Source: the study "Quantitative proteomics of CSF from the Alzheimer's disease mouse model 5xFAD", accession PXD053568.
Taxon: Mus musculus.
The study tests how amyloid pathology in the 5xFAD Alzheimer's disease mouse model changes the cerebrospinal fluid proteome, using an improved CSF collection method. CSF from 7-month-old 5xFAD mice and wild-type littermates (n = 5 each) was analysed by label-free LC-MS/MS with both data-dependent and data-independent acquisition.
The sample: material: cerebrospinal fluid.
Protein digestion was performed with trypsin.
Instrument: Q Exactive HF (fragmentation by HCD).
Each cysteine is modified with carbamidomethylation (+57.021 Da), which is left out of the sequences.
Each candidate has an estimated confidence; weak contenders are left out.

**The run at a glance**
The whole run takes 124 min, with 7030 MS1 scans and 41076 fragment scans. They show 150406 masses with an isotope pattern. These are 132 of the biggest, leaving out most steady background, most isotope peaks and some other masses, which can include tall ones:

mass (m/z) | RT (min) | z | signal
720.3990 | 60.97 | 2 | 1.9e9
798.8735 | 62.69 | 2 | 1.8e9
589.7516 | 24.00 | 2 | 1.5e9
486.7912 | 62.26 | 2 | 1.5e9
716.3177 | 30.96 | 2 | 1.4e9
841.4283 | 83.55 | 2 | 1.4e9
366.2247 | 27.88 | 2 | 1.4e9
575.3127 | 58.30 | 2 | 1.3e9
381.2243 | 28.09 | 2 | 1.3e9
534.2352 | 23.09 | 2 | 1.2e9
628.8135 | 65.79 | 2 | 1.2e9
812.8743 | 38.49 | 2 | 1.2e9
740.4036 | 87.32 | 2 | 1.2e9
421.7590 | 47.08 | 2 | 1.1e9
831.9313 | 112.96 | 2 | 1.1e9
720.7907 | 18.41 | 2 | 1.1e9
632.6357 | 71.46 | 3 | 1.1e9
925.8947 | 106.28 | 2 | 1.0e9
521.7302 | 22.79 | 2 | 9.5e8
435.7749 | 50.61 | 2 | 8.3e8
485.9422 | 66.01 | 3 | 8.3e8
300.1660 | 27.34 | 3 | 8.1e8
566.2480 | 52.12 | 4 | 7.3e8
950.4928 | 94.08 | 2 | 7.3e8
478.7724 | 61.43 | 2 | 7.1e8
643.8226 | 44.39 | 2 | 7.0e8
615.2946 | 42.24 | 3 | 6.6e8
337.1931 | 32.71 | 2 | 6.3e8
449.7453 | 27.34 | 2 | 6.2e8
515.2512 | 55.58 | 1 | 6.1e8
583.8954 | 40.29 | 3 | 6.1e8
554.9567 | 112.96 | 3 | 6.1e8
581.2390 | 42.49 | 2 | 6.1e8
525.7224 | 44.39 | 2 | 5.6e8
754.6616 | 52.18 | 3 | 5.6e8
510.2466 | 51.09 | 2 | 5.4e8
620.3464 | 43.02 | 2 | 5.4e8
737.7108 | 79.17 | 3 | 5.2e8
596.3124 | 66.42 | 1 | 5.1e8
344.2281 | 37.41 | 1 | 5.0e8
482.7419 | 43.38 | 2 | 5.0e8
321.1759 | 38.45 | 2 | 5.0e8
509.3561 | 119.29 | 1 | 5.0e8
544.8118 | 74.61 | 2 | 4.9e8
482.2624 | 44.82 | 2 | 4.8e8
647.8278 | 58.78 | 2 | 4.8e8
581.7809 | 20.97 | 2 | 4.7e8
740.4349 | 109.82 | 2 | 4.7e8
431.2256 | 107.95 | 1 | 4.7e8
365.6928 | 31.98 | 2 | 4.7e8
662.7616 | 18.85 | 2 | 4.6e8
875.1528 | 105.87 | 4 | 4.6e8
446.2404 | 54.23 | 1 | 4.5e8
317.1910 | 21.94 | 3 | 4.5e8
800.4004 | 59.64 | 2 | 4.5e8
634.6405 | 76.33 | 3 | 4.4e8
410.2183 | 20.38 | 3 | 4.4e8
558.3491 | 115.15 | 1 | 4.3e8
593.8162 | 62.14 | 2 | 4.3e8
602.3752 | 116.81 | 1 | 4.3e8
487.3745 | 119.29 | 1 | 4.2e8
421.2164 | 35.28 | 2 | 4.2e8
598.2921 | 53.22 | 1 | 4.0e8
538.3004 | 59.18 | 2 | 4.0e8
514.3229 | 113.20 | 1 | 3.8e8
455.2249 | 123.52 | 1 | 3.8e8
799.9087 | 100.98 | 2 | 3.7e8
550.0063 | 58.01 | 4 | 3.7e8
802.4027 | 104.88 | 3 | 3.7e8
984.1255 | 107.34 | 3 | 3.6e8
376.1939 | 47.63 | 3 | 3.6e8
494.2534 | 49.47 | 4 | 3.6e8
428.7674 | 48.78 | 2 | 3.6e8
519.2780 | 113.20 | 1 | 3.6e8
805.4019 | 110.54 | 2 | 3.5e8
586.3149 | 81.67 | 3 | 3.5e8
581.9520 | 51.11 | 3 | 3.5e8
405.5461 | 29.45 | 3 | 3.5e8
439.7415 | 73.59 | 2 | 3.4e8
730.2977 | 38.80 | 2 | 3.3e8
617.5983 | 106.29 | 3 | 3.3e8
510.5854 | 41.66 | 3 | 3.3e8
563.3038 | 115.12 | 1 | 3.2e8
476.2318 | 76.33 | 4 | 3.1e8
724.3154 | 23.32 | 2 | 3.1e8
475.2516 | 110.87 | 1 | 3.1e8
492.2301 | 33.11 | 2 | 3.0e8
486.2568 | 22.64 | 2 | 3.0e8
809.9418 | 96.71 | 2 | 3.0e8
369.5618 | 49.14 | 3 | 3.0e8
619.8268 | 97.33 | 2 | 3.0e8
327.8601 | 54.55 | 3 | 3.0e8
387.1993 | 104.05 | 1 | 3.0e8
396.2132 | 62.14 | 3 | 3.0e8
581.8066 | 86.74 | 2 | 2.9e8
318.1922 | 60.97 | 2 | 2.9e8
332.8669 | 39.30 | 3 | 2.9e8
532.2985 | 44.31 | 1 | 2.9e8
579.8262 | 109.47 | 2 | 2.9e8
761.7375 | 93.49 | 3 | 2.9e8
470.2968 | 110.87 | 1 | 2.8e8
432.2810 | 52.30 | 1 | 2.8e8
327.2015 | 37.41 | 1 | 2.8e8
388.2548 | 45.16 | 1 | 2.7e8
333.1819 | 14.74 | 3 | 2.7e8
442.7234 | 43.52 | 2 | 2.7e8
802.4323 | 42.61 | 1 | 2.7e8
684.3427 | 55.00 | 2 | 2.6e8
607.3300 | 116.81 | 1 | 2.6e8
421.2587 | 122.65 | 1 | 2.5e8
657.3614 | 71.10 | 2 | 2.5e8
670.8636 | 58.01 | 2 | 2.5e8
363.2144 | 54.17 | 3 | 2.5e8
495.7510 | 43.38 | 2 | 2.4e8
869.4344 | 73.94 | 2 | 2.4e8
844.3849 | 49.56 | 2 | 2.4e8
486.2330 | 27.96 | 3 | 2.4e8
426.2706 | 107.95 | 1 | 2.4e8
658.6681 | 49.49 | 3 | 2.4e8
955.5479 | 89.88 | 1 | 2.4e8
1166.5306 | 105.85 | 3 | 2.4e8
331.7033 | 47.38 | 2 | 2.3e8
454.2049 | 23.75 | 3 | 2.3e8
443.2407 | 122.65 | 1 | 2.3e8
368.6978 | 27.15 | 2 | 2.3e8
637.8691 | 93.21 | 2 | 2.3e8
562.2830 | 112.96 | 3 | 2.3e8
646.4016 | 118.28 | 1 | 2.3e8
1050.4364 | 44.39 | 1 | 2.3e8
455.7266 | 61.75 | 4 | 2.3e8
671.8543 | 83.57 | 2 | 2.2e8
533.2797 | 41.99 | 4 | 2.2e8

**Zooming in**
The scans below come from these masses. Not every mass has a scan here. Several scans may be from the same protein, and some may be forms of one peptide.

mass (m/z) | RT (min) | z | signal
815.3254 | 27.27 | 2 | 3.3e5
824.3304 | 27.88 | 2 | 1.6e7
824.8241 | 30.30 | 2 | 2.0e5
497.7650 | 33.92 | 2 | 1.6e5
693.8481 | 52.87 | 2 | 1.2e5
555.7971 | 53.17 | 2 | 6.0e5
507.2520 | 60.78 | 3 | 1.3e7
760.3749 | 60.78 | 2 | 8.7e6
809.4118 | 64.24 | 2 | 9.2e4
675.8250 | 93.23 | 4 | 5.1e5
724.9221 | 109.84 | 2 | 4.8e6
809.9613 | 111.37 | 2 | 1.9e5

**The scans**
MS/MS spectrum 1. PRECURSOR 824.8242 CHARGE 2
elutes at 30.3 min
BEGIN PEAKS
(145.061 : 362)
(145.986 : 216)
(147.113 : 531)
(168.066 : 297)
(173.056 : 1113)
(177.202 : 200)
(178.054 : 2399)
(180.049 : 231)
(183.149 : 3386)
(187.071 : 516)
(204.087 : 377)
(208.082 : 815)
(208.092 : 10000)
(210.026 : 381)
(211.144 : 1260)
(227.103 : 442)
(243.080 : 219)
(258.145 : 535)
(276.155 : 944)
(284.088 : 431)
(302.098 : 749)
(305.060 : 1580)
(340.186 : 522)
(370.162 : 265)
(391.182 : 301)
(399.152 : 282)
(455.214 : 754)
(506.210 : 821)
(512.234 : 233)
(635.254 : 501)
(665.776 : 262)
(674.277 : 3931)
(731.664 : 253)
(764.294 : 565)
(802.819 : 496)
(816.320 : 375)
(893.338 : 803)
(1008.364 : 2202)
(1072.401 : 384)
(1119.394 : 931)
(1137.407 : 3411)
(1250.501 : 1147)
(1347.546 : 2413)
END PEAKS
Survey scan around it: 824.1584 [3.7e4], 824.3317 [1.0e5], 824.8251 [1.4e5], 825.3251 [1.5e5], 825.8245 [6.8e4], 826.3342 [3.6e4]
Candidate: DGEPIEN[Deamidated]EEEDDEK (confidence 99%)
Protein: Neural cell adhesion molecule 1 (Ncam1, P13595)
Ion assignments: {"a2": 145.061, "y1": 147.113, "b2": 173.056, "int(PI-CO)": 183.149, "int(GE)": 187.071, "int(PI)": 211.144, "int(EP)": 227.103, "y2-H2O": 258.145, "y2": 276.155, "b3-H2O": 284.088, "b3": 302.098, "int(EPI)": 340.186, "y3": 391.182, "b4": 399.152, "int(PIEN[Deamidated])": 455.214, "y4": 506.210, "b5": 512.234, "y5": 635.254, "y11²⁺": 674.277, "y6": 764.294, "y7": 893.338, "y8": 1008.364, "y9-H2O": 1119.394, "y9": 1137.407, "y10": 1250.501, "y11": 1347.546}

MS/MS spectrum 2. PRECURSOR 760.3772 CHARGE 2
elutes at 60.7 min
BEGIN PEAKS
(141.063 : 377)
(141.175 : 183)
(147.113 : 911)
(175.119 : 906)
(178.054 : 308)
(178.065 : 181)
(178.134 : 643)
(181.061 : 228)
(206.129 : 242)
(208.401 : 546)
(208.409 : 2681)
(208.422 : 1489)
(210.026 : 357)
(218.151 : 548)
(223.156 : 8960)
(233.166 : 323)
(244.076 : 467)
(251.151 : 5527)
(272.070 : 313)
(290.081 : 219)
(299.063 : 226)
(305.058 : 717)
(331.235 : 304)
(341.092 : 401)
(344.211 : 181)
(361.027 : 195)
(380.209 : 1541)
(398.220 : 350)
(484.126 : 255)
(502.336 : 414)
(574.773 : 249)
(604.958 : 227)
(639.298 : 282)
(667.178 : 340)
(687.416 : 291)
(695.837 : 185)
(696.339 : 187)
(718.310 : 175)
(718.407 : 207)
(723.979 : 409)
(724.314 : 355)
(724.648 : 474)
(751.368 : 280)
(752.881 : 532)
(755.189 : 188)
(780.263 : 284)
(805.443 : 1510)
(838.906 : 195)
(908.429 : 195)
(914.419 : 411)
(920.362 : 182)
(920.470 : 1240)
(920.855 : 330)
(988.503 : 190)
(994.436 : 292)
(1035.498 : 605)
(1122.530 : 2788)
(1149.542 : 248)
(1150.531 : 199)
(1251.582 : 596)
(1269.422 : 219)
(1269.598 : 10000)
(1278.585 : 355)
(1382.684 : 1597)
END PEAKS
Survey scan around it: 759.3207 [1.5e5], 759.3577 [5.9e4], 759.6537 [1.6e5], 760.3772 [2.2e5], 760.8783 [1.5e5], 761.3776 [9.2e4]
Candidate: HIFSDDSSELTIR (confidence 99%)
Protein: Neural cell adhesion molecule 1 (Ncam1, P13595)
Ion assignments: {"y1": 175.119, "a2": 223.156, "b2": 251.151, "b3-H2O": 380.209, "b3": 398.220, "y4": 502.336, "y6": 718.407, "prec-H2O²⁺": 751.368, "y7": 805.443, "y8": 920.470, "y9": 1035.498, "y10": 1122.530, "y11-H2O": 1251.582, "y11": 1269.598, "y12": 1382.684}

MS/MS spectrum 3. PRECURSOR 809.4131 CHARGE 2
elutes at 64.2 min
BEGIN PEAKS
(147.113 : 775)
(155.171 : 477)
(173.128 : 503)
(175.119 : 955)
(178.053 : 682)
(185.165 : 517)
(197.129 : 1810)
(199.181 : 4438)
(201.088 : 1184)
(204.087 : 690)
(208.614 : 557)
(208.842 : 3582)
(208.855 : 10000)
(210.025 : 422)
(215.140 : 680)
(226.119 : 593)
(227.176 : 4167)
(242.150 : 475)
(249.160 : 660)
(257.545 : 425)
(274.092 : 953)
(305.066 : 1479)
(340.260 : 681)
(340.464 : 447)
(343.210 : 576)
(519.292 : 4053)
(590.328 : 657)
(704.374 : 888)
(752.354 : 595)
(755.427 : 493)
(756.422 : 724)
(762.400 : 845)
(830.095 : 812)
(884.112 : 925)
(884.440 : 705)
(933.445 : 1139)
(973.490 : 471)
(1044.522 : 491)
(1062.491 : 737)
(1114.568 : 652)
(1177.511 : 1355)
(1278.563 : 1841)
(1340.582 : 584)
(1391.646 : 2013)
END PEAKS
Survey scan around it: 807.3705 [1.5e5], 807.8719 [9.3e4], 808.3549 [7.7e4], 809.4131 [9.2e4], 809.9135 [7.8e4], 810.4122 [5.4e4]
Candidate: IILTDENDNAPQFK (confidence 99%)
Protein: Protocadherin Fat 2 (Fat2, Q5F226)
Ion assignments: {"y1": 147.113, "a2": 199.181, "b2": 227.176, "b3": 340.260, "y4": 519.292, "y5": 590.328, "y6": 704.374, "y8": 933.445, "y9": 1062.491, "y10": 1177.511, "y11": 1278.563, "y12": 1391.646}

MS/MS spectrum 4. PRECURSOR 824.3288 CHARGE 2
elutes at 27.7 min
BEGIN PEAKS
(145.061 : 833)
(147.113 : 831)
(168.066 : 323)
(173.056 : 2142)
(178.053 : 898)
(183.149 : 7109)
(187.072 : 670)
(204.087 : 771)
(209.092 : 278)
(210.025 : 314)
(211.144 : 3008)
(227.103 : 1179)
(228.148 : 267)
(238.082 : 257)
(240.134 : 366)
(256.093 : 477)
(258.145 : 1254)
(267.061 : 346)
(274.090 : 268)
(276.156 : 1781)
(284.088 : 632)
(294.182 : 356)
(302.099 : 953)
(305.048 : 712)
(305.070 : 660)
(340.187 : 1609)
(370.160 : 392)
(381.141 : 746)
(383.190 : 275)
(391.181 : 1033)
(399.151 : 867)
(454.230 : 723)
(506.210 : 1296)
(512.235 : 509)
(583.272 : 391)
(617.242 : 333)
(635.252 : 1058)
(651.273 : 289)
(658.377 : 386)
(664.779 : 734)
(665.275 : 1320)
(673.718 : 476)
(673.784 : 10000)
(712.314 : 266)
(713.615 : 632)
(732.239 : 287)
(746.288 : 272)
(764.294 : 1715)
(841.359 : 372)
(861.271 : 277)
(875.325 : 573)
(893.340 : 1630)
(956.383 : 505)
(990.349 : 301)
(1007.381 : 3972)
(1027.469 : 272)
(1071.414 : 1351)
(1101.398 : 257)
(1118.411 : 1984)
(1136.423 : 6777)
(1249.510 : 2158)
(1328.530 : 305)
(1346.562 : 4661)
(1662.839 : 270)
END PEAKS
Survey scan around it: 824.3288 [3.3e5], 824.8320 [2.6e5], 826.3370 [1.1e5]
Compared with scan 1, the neutral mass is about 0.99 Da lighter. The peaks in common include scan 1's b5, y1, y2, y3, y4, y5, y6 and y7. Moved by the same mass, divided by the ion's charge: scan 1's y8 to 1007.381, y9 to 1136.423, y10 to 1249.510, y11 to 1346.562, y11²⁺ to 673.784.
Candidate: DGEPIENEEEDDEK (confidence 99%)
Protein: Neural cell adhesion molecule 1 (Ncam1, P13595)
Ion assignments: {"a2": 145.061, "y1": 147.113, "b2": 173.056, "int(PI-CO)": 183.149, "int(GE)": 187.072, "int(EP-H2O)": 209.092, "int(PI)": 211.144, "int(EP)": 227.103, "y2-H2O": 258.145, "y2": 276.156, "b3-H2O": 284.088, "b3": 302.099, "int(EPI)": 340.187, "b4-H2O": 381.141, "y3": 391.181, "b4": 399.151, "int(PIEN)": 454.230, "y4": 506.210, "b5": 512.235, "int(PIENE)": 583.272, "y5-H2O": 617.242, "y5": 635.252, "y11-H2O²⁺": 664.779, "y11-NH3²⁺": 665.275, "y11²⁺": 673.784, "int(PIENEE)": 712.314, "y6-H2O": 746.288, "y6": 764.294, "y7-H2O": 875.325, "y7": 893.340, "y8-NH3": 990.349, "y8": 1007.381, "y9-H2O": 1118.411, "y9": 1136.423, "y10": 1249.510, "y11": 1346.562}

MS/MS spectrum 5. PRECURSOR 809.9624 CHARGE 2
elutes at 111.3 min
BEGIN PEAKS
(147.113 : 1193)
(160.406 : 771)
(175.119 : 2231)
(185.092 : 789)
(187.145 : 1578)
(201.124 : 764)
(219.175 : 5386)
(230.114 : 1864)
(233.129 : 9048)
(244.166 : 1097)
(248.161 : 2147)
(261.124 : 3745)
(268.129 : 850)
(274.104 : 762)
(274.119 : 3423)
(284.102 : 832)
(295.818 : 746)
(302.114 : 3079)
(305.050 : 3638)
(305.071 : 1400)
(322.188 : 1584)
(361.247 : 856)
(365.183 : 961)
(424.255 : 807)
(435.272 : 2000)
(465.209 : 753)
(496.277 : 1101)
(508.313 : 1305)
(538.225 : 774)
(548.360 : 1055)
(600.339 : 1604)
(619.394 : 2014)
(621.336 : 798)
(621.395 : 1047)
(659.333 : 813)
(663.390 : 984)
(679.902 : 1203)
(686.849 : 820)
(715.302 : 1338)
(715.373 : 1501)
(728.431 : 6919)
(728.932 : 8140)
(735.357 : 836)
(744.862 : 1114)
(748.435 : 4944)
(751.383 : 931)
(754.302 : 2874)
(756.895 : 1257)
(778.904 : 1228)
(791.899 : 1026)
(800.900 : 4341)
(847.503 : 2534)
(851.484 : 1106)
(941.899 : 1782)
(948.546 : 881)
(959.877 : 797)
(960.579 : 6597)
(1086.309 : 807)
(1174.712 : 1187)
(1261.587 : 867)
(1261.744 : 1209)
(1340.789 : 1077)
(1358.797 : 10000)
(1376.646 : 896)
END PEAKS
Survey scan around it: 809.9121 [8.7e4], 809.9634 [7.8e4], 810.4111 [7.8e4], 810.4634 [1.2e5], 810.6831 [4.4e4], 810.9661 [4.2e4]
Candidate: YPPSTLPLEIFITK (confidence 99%)
Protein: Protocadherin Fat 2 (Fat2, Q5F226)
Ion assignments: {"y1": 147.113, "a2": 233.129, "y2": 248.161, "b2": 261.124, "y3": 361.247, "int(PPSTL)": 496.277, "y4": 508.313, "int(PLEIF)": 600.339, "y5": 621.395, "y12²⁺": 679.902, "y13²⁺": 728.431, "y13²⁺ M+1": 728.932, "y8": 960.579, "y10": 1174.712, "y11": 1261.744, "y12-H2O": 1340.789, "y12": 1358.797}

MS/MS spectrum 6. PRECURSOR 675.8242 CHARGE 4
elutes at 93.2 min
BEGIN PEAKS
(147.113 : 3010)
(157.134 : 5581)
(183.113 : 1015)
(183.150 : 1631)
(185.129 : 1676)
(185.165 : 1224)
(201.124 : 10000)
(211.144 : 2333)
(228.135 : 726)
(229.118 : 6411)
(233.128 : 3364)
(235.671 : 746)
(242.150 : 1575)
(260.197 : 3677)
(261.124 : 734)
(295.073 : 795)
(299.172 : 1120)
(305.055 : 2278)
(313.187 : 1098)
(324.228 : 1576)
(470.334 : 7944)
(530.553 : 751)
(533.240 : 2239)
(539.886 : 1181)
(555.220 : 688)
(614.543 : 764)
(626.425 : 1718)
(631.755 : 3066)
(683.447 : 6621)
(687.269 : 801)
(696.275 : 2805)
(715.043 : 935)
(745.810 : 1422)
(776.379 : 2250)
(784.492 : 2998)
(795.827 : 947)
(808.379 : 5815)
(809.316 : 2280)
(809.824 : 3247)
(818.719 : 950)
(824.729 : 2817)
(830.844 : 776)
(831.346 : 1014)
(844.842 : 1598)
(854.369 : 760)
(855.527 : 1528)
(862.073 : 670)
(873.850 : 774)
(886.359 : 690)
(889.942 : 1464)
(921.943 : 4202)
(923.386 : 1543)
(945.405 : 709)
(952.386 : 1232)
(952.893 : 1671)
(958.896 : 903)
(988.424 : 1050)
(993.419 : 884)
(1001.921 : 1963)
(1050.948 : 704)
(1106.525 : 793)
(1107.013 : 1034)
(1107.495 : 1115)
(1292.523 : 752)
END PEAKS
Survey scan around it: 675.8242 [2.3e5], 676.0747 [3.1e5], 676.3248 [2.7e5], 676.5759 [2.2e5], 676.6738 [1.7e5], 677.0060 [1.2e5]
Candidate: VEPYSSTAQVQFDEPEATGGVPILK, carrying a calcium ion in place of two protons (+37.947 Da) at an undetermined site (confidence 40%)
Protein: Neural cell adhesion molecule 1 (Ncam1, P13595), if the peptide is right
Ion assignments: {"y1": 147.113, "a2": 201.124, "b2": 229.118, "y4²⁺": 235.671, "y2": 260.197, "int(AQV)": 299.172, "int(PIL)": 324.228, "y4": 470.334, "y6": 626.425, "y7": 683.447, "y8": 784.492, "y9": 855.527, "y21²⁺": 1106.525}

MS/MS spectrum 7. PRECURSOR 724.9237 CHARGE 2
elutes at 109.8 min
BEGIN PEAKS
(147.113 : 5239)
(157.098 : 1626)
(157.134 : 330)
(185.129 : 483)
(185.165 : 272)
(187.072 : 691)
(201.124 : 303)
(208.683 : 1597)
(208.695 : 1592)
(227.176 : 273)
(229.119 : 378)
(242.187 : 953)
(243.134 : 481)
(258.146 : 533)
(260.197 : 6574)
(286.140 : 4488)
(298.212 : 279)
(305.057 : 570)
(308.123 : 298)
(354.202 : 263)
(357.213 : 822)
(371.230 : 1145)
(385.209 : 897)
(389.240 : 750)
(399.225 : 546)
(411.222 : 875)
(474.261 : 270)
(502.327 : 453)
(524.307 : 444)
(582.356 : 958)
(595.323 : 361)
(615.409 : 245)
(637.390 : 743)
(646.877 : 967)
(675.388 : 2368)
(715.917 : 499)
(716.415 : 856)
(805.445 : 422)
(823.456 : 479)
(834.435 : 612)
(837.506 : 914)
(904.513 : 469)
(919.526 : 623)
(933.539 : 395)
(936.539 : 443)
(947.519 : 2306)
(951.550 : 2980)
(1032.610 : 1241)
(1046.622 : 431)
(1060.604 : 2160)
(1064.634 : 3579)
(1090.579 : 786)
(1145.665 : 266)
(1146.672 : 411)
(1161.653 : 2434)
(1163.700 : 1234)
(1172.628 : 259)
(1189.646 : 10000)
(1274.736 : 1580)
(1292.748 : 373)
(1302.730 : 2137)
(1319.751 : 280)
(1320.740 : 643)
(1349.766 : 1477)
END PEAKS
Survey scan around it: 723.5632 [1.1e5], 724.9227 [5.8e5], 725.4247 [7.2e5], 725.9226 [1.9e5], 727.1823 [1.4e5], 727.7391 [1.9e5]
Candidate: no reliable match

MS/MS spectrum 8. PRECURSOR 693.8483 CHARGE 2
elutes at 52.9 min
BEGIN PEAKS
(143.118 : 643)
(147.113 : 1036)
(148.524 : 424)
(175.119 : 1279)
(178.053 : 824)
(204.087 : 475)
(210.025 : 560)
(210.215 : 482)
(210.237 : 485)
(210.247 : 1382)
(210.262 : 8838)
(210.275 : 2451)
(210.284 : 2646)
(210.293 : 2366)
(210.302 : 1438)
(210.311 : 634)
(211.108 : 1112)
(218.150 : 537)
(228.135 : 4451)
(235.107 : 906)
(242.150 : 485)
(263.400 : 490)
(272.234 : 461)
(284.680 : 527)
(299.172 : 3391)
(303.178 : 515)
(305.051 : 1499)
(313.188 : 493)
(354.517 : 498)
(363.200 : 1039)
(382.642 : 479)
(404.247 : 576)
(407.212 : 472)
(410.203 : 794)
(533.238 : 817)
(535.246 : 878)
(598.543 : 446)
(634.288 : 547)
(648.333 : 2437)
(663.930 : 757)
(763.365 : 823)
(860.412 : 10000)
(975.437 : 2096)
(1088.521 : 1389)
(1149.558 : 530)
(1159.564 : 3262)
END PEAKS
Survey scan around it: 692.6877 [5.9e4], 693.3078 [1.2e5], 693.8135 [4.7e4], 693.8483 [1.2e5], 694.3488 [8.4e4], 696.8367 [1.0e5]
Candidate: VQALDPDIGDTSR (confidence 99%)
Protein: Protocadherin Fat 2 (Fat2, Q5F226)
Ion assignments: {"y1": 175.119, "b2-NH3": 211.108, "b2": 228.135, "b3": 299.172, "int(QAL)": 313.188, "y3": 363.200, "y5": 535.246, "y6": 648.333, "y7": 763.365, "y8": 860.412, "y9": 975.437, "y10": 1088.521, "y11": 1159.564}

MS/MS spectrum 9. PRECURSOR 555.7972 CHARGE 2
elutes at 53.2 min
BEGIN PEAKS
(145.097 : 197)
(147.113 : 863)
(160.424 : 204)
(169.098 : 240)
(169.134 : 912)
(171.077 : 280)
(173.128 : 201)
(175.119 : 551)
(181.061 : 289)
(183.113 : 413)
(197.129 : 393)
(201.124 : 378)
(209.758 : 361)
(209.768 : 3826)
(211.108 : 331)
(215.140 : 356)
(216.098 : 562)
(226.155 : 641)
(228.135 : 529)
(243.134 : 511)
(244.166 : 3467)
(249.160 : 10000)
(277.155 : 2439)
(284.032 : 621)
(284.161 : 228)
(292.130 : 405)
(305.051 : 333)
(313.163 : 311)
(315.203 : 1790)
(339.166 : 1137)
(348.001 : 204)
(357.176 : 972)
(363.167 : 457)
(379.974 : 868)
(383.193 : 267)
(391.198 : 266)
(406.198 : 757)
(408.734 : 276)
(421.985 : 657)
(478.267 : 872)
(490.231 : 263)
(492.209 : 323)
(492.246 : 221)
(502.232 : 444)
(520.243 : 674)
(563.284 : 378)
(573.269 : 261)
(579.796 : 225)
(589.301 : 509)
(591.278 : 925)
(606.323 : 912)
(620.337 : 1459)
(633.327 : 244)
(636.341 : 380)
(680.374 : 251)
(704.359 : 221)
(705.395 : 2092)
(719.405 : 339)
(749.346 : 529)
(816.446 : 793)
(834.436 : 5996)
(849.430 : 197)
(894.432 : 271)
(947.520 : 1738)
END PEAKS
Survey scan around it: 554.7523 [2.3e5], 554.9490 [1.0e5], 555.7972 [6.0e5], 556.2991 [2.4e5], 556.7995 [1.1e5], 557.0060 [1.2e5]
Candidate: YLEVQYAPK (confidence 99%)
Protein: a variant or close relative of Neural cell adhesion molecule 1 (Ncam1, P13595)
Ion assignments: {"y1": 147.113, "int(AP)": 169.098, "int(LE-CO)": 215.140, "y2-H2O": 226.155, "int(VQ)": 228.135, "int(LE)": 243.134, "y2": 244.166, "a2": 249.160, "b2": 277.155, "int(QY)": 292.130, "y3": 315.203, "int(EVQ-H2O)": 339.166, "int(EVQ)": 357.176, "int(QYA)": 363.167, "int(VQY)": 391.198, "b3": 406.198, "y4": 478.267, "int(EVQY)": 520.243, "y5-NH3": 589.301, "y5": 606.323, "b5": 633.327, "y6": 705.395, "y7": 834.436, "y8": 947.520}

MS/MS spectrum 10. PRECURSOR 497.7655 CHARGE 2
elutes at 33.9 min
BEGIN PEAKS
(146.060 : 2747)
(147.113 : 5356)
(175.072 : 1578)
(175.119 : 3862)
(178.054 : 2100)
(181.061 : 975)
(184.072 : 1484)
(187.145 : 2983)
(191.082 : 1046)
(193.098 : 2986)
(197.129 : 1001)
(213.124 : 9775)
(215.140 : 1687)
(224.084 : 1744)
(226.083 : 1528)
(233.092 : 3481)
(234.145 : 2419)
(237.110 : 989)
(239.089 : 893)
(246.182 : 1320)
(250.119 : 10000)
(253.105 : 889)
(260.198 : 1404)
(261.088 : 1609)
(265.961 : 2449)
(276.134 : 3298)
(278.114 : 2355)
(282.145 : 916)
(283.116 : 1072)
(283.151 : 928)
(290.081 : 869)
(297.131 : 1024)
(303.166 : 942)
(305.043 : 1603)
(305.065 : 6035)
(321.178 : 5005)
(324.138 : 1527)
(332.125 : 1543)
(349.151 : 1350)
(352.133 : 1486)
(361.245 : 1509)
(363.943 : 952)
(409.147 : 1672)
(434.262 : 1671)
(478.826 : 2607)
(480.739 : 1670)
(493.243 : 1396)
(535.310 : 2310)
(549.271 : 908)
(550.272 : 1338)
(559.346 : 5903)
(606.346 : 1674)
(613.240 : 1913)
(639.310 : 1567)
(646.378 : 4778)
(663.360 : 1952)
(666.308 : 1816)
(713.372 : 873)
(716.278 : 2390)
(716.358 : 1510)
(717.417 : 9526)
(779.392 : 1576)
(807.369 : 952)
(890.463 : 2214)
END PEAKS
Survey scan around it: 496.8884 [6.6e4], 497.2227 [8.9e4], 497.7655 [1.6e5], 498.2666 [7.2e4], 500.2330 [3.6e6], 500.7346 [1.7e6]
Candidate: NYASPTTLK (confidence 99%)
Protein: Protocadherin Fat 2 (Fat2, Q5F226)
Ion assignments: {"y1": 147.113, "a2": 250.119, "y2": 260.198, "b2-NH3": 261.088, "b2": 278.114, "b3-NH3": 332.125, "b3": 349.151, "y3": 361.245, "y5": 559.346, "y6": 646.378, "y7": 717.417}

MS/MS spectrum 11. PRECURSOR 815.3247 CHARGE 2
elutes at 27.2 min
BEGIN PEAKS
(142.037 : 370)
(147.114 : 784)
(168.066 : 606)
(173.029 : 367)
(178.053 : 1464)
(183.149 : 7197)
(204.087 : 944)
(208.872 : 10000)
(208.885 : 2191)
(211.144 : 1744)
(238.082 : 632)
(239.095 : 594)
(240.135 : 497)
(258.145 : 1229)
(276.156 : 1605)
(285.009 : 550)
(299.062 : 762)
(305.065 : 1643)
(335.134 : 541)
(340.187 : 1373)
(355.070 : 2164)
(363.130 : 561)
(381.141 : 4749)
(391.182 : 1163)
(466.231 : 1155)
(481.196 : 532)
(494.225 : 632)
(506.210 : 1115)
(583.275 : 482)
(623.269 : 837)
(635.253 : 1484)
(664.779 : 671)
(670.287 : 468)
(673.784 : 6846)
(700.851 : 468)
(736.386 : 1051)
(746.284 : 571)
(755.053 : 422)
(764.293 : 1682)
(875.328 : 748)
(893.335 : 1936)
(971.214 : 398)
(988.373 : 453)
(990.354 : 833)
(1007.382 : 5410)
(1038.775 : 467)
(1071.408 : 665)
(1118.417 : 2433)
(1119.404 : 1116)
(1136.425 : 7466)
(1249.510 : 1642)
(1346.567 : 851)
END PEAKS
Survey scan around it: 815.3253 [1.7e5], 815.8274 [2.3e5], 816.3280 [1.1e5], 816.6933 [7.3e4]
Against scan 4, the neutral mass is about 18.01 Da lighter. The peaks in common include scan 4's y5, y6, y7, y8, y9, y10, y11 and y11²⁺. Moved by the same mass: that scan's b4 to 381.141, b5 to 494.225.
Candidate: D[Dehydrated]GEPIENEEEDDEK (confidence 60%) / DGE[Dehydrated]PIENEEEDDEK (confidence 25%)
Protein: Neural cell adhesion molecule 1 (Ncam1, P13595)
Ion assignments, assuming the first: {"y1": 147.114, "int(PI-CO)": 183.149, "int(PI)": 211.144, "y2-H2O": 258.145, "y2": 276.156, "int(EPI)": 340.187, "b4-H2O": 363.130, "b4": 381.141, "y3": 391.182, "a5": 466.231, "b5": 494.225, "y4": 506.210, "int(PIENE)": 583.275, "b6": 623.269, "y5": 635.253, "y11-H2O²⁺": 664.779, "y11²⁺": 673.784, "y6-H2O": 746.284, "y6": 764.293, "y7-H2O": 875.328, "y7": 893.335, "y8-NH3": 990.354, "y8": 1007.382, "y9-H2O": 1118.417, "y9-NH3": 1119.404, "y9": 1136.425, "y10": 1249.510, "y11": 1346.567}

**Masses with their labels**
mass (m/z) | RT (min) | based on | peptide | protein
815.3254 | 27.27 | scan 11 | D[Dehydrated]GEPIENEEEDDEK (site uncertain) | Ncam1
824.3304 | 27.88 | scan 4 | DGEPIENEEEDDEK | Ncam1
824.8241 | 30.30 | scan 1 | DGEPIEN[Deamidated]EEEDDEK | Ncam1
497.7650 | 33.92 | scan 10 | NYASPTTLK | Fat2
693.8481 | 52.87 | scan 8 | VQALDPDIGDTSR | Fat2
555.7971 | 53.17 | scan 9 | YLEVQYAPK | a variant or close relative of Ncam1
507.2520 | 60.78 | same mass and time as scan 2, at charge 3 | HIFSDDSSELTIR | Ncam1
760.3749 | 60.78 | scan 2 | HIFSDDSSELTIR | Ncam1
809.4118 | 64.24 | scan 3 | IILTDENDNAPQFK | Fat2
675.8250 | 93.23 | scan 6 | VEPYSSTAQVQFDEPEATGGVPILK plus a calcium ion in place of two protons (+37.947 Da), site not determined (only a guess) | Ncam1, if the peptide is right
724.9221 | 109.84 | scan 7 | not assigned | -
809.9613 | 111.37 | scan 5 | YPPSTLPLEIFITK | Fat2

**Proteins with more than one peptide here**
- Scans 1, 2, 4, 9 and 11: 3 peptides of Neural cell adhesion molecule 1 (Ncam1, P13595) or of its close relatives. Scan 6 may belong here too.
- Scans 3, 5, 8 and 10: 4 peptides of Protocadherin Fat 2 (Fat2, Q5F226). These scans cover residues 647-655, 2401-2413, 2573-2586 and 3529-3542 of its 4351 residues.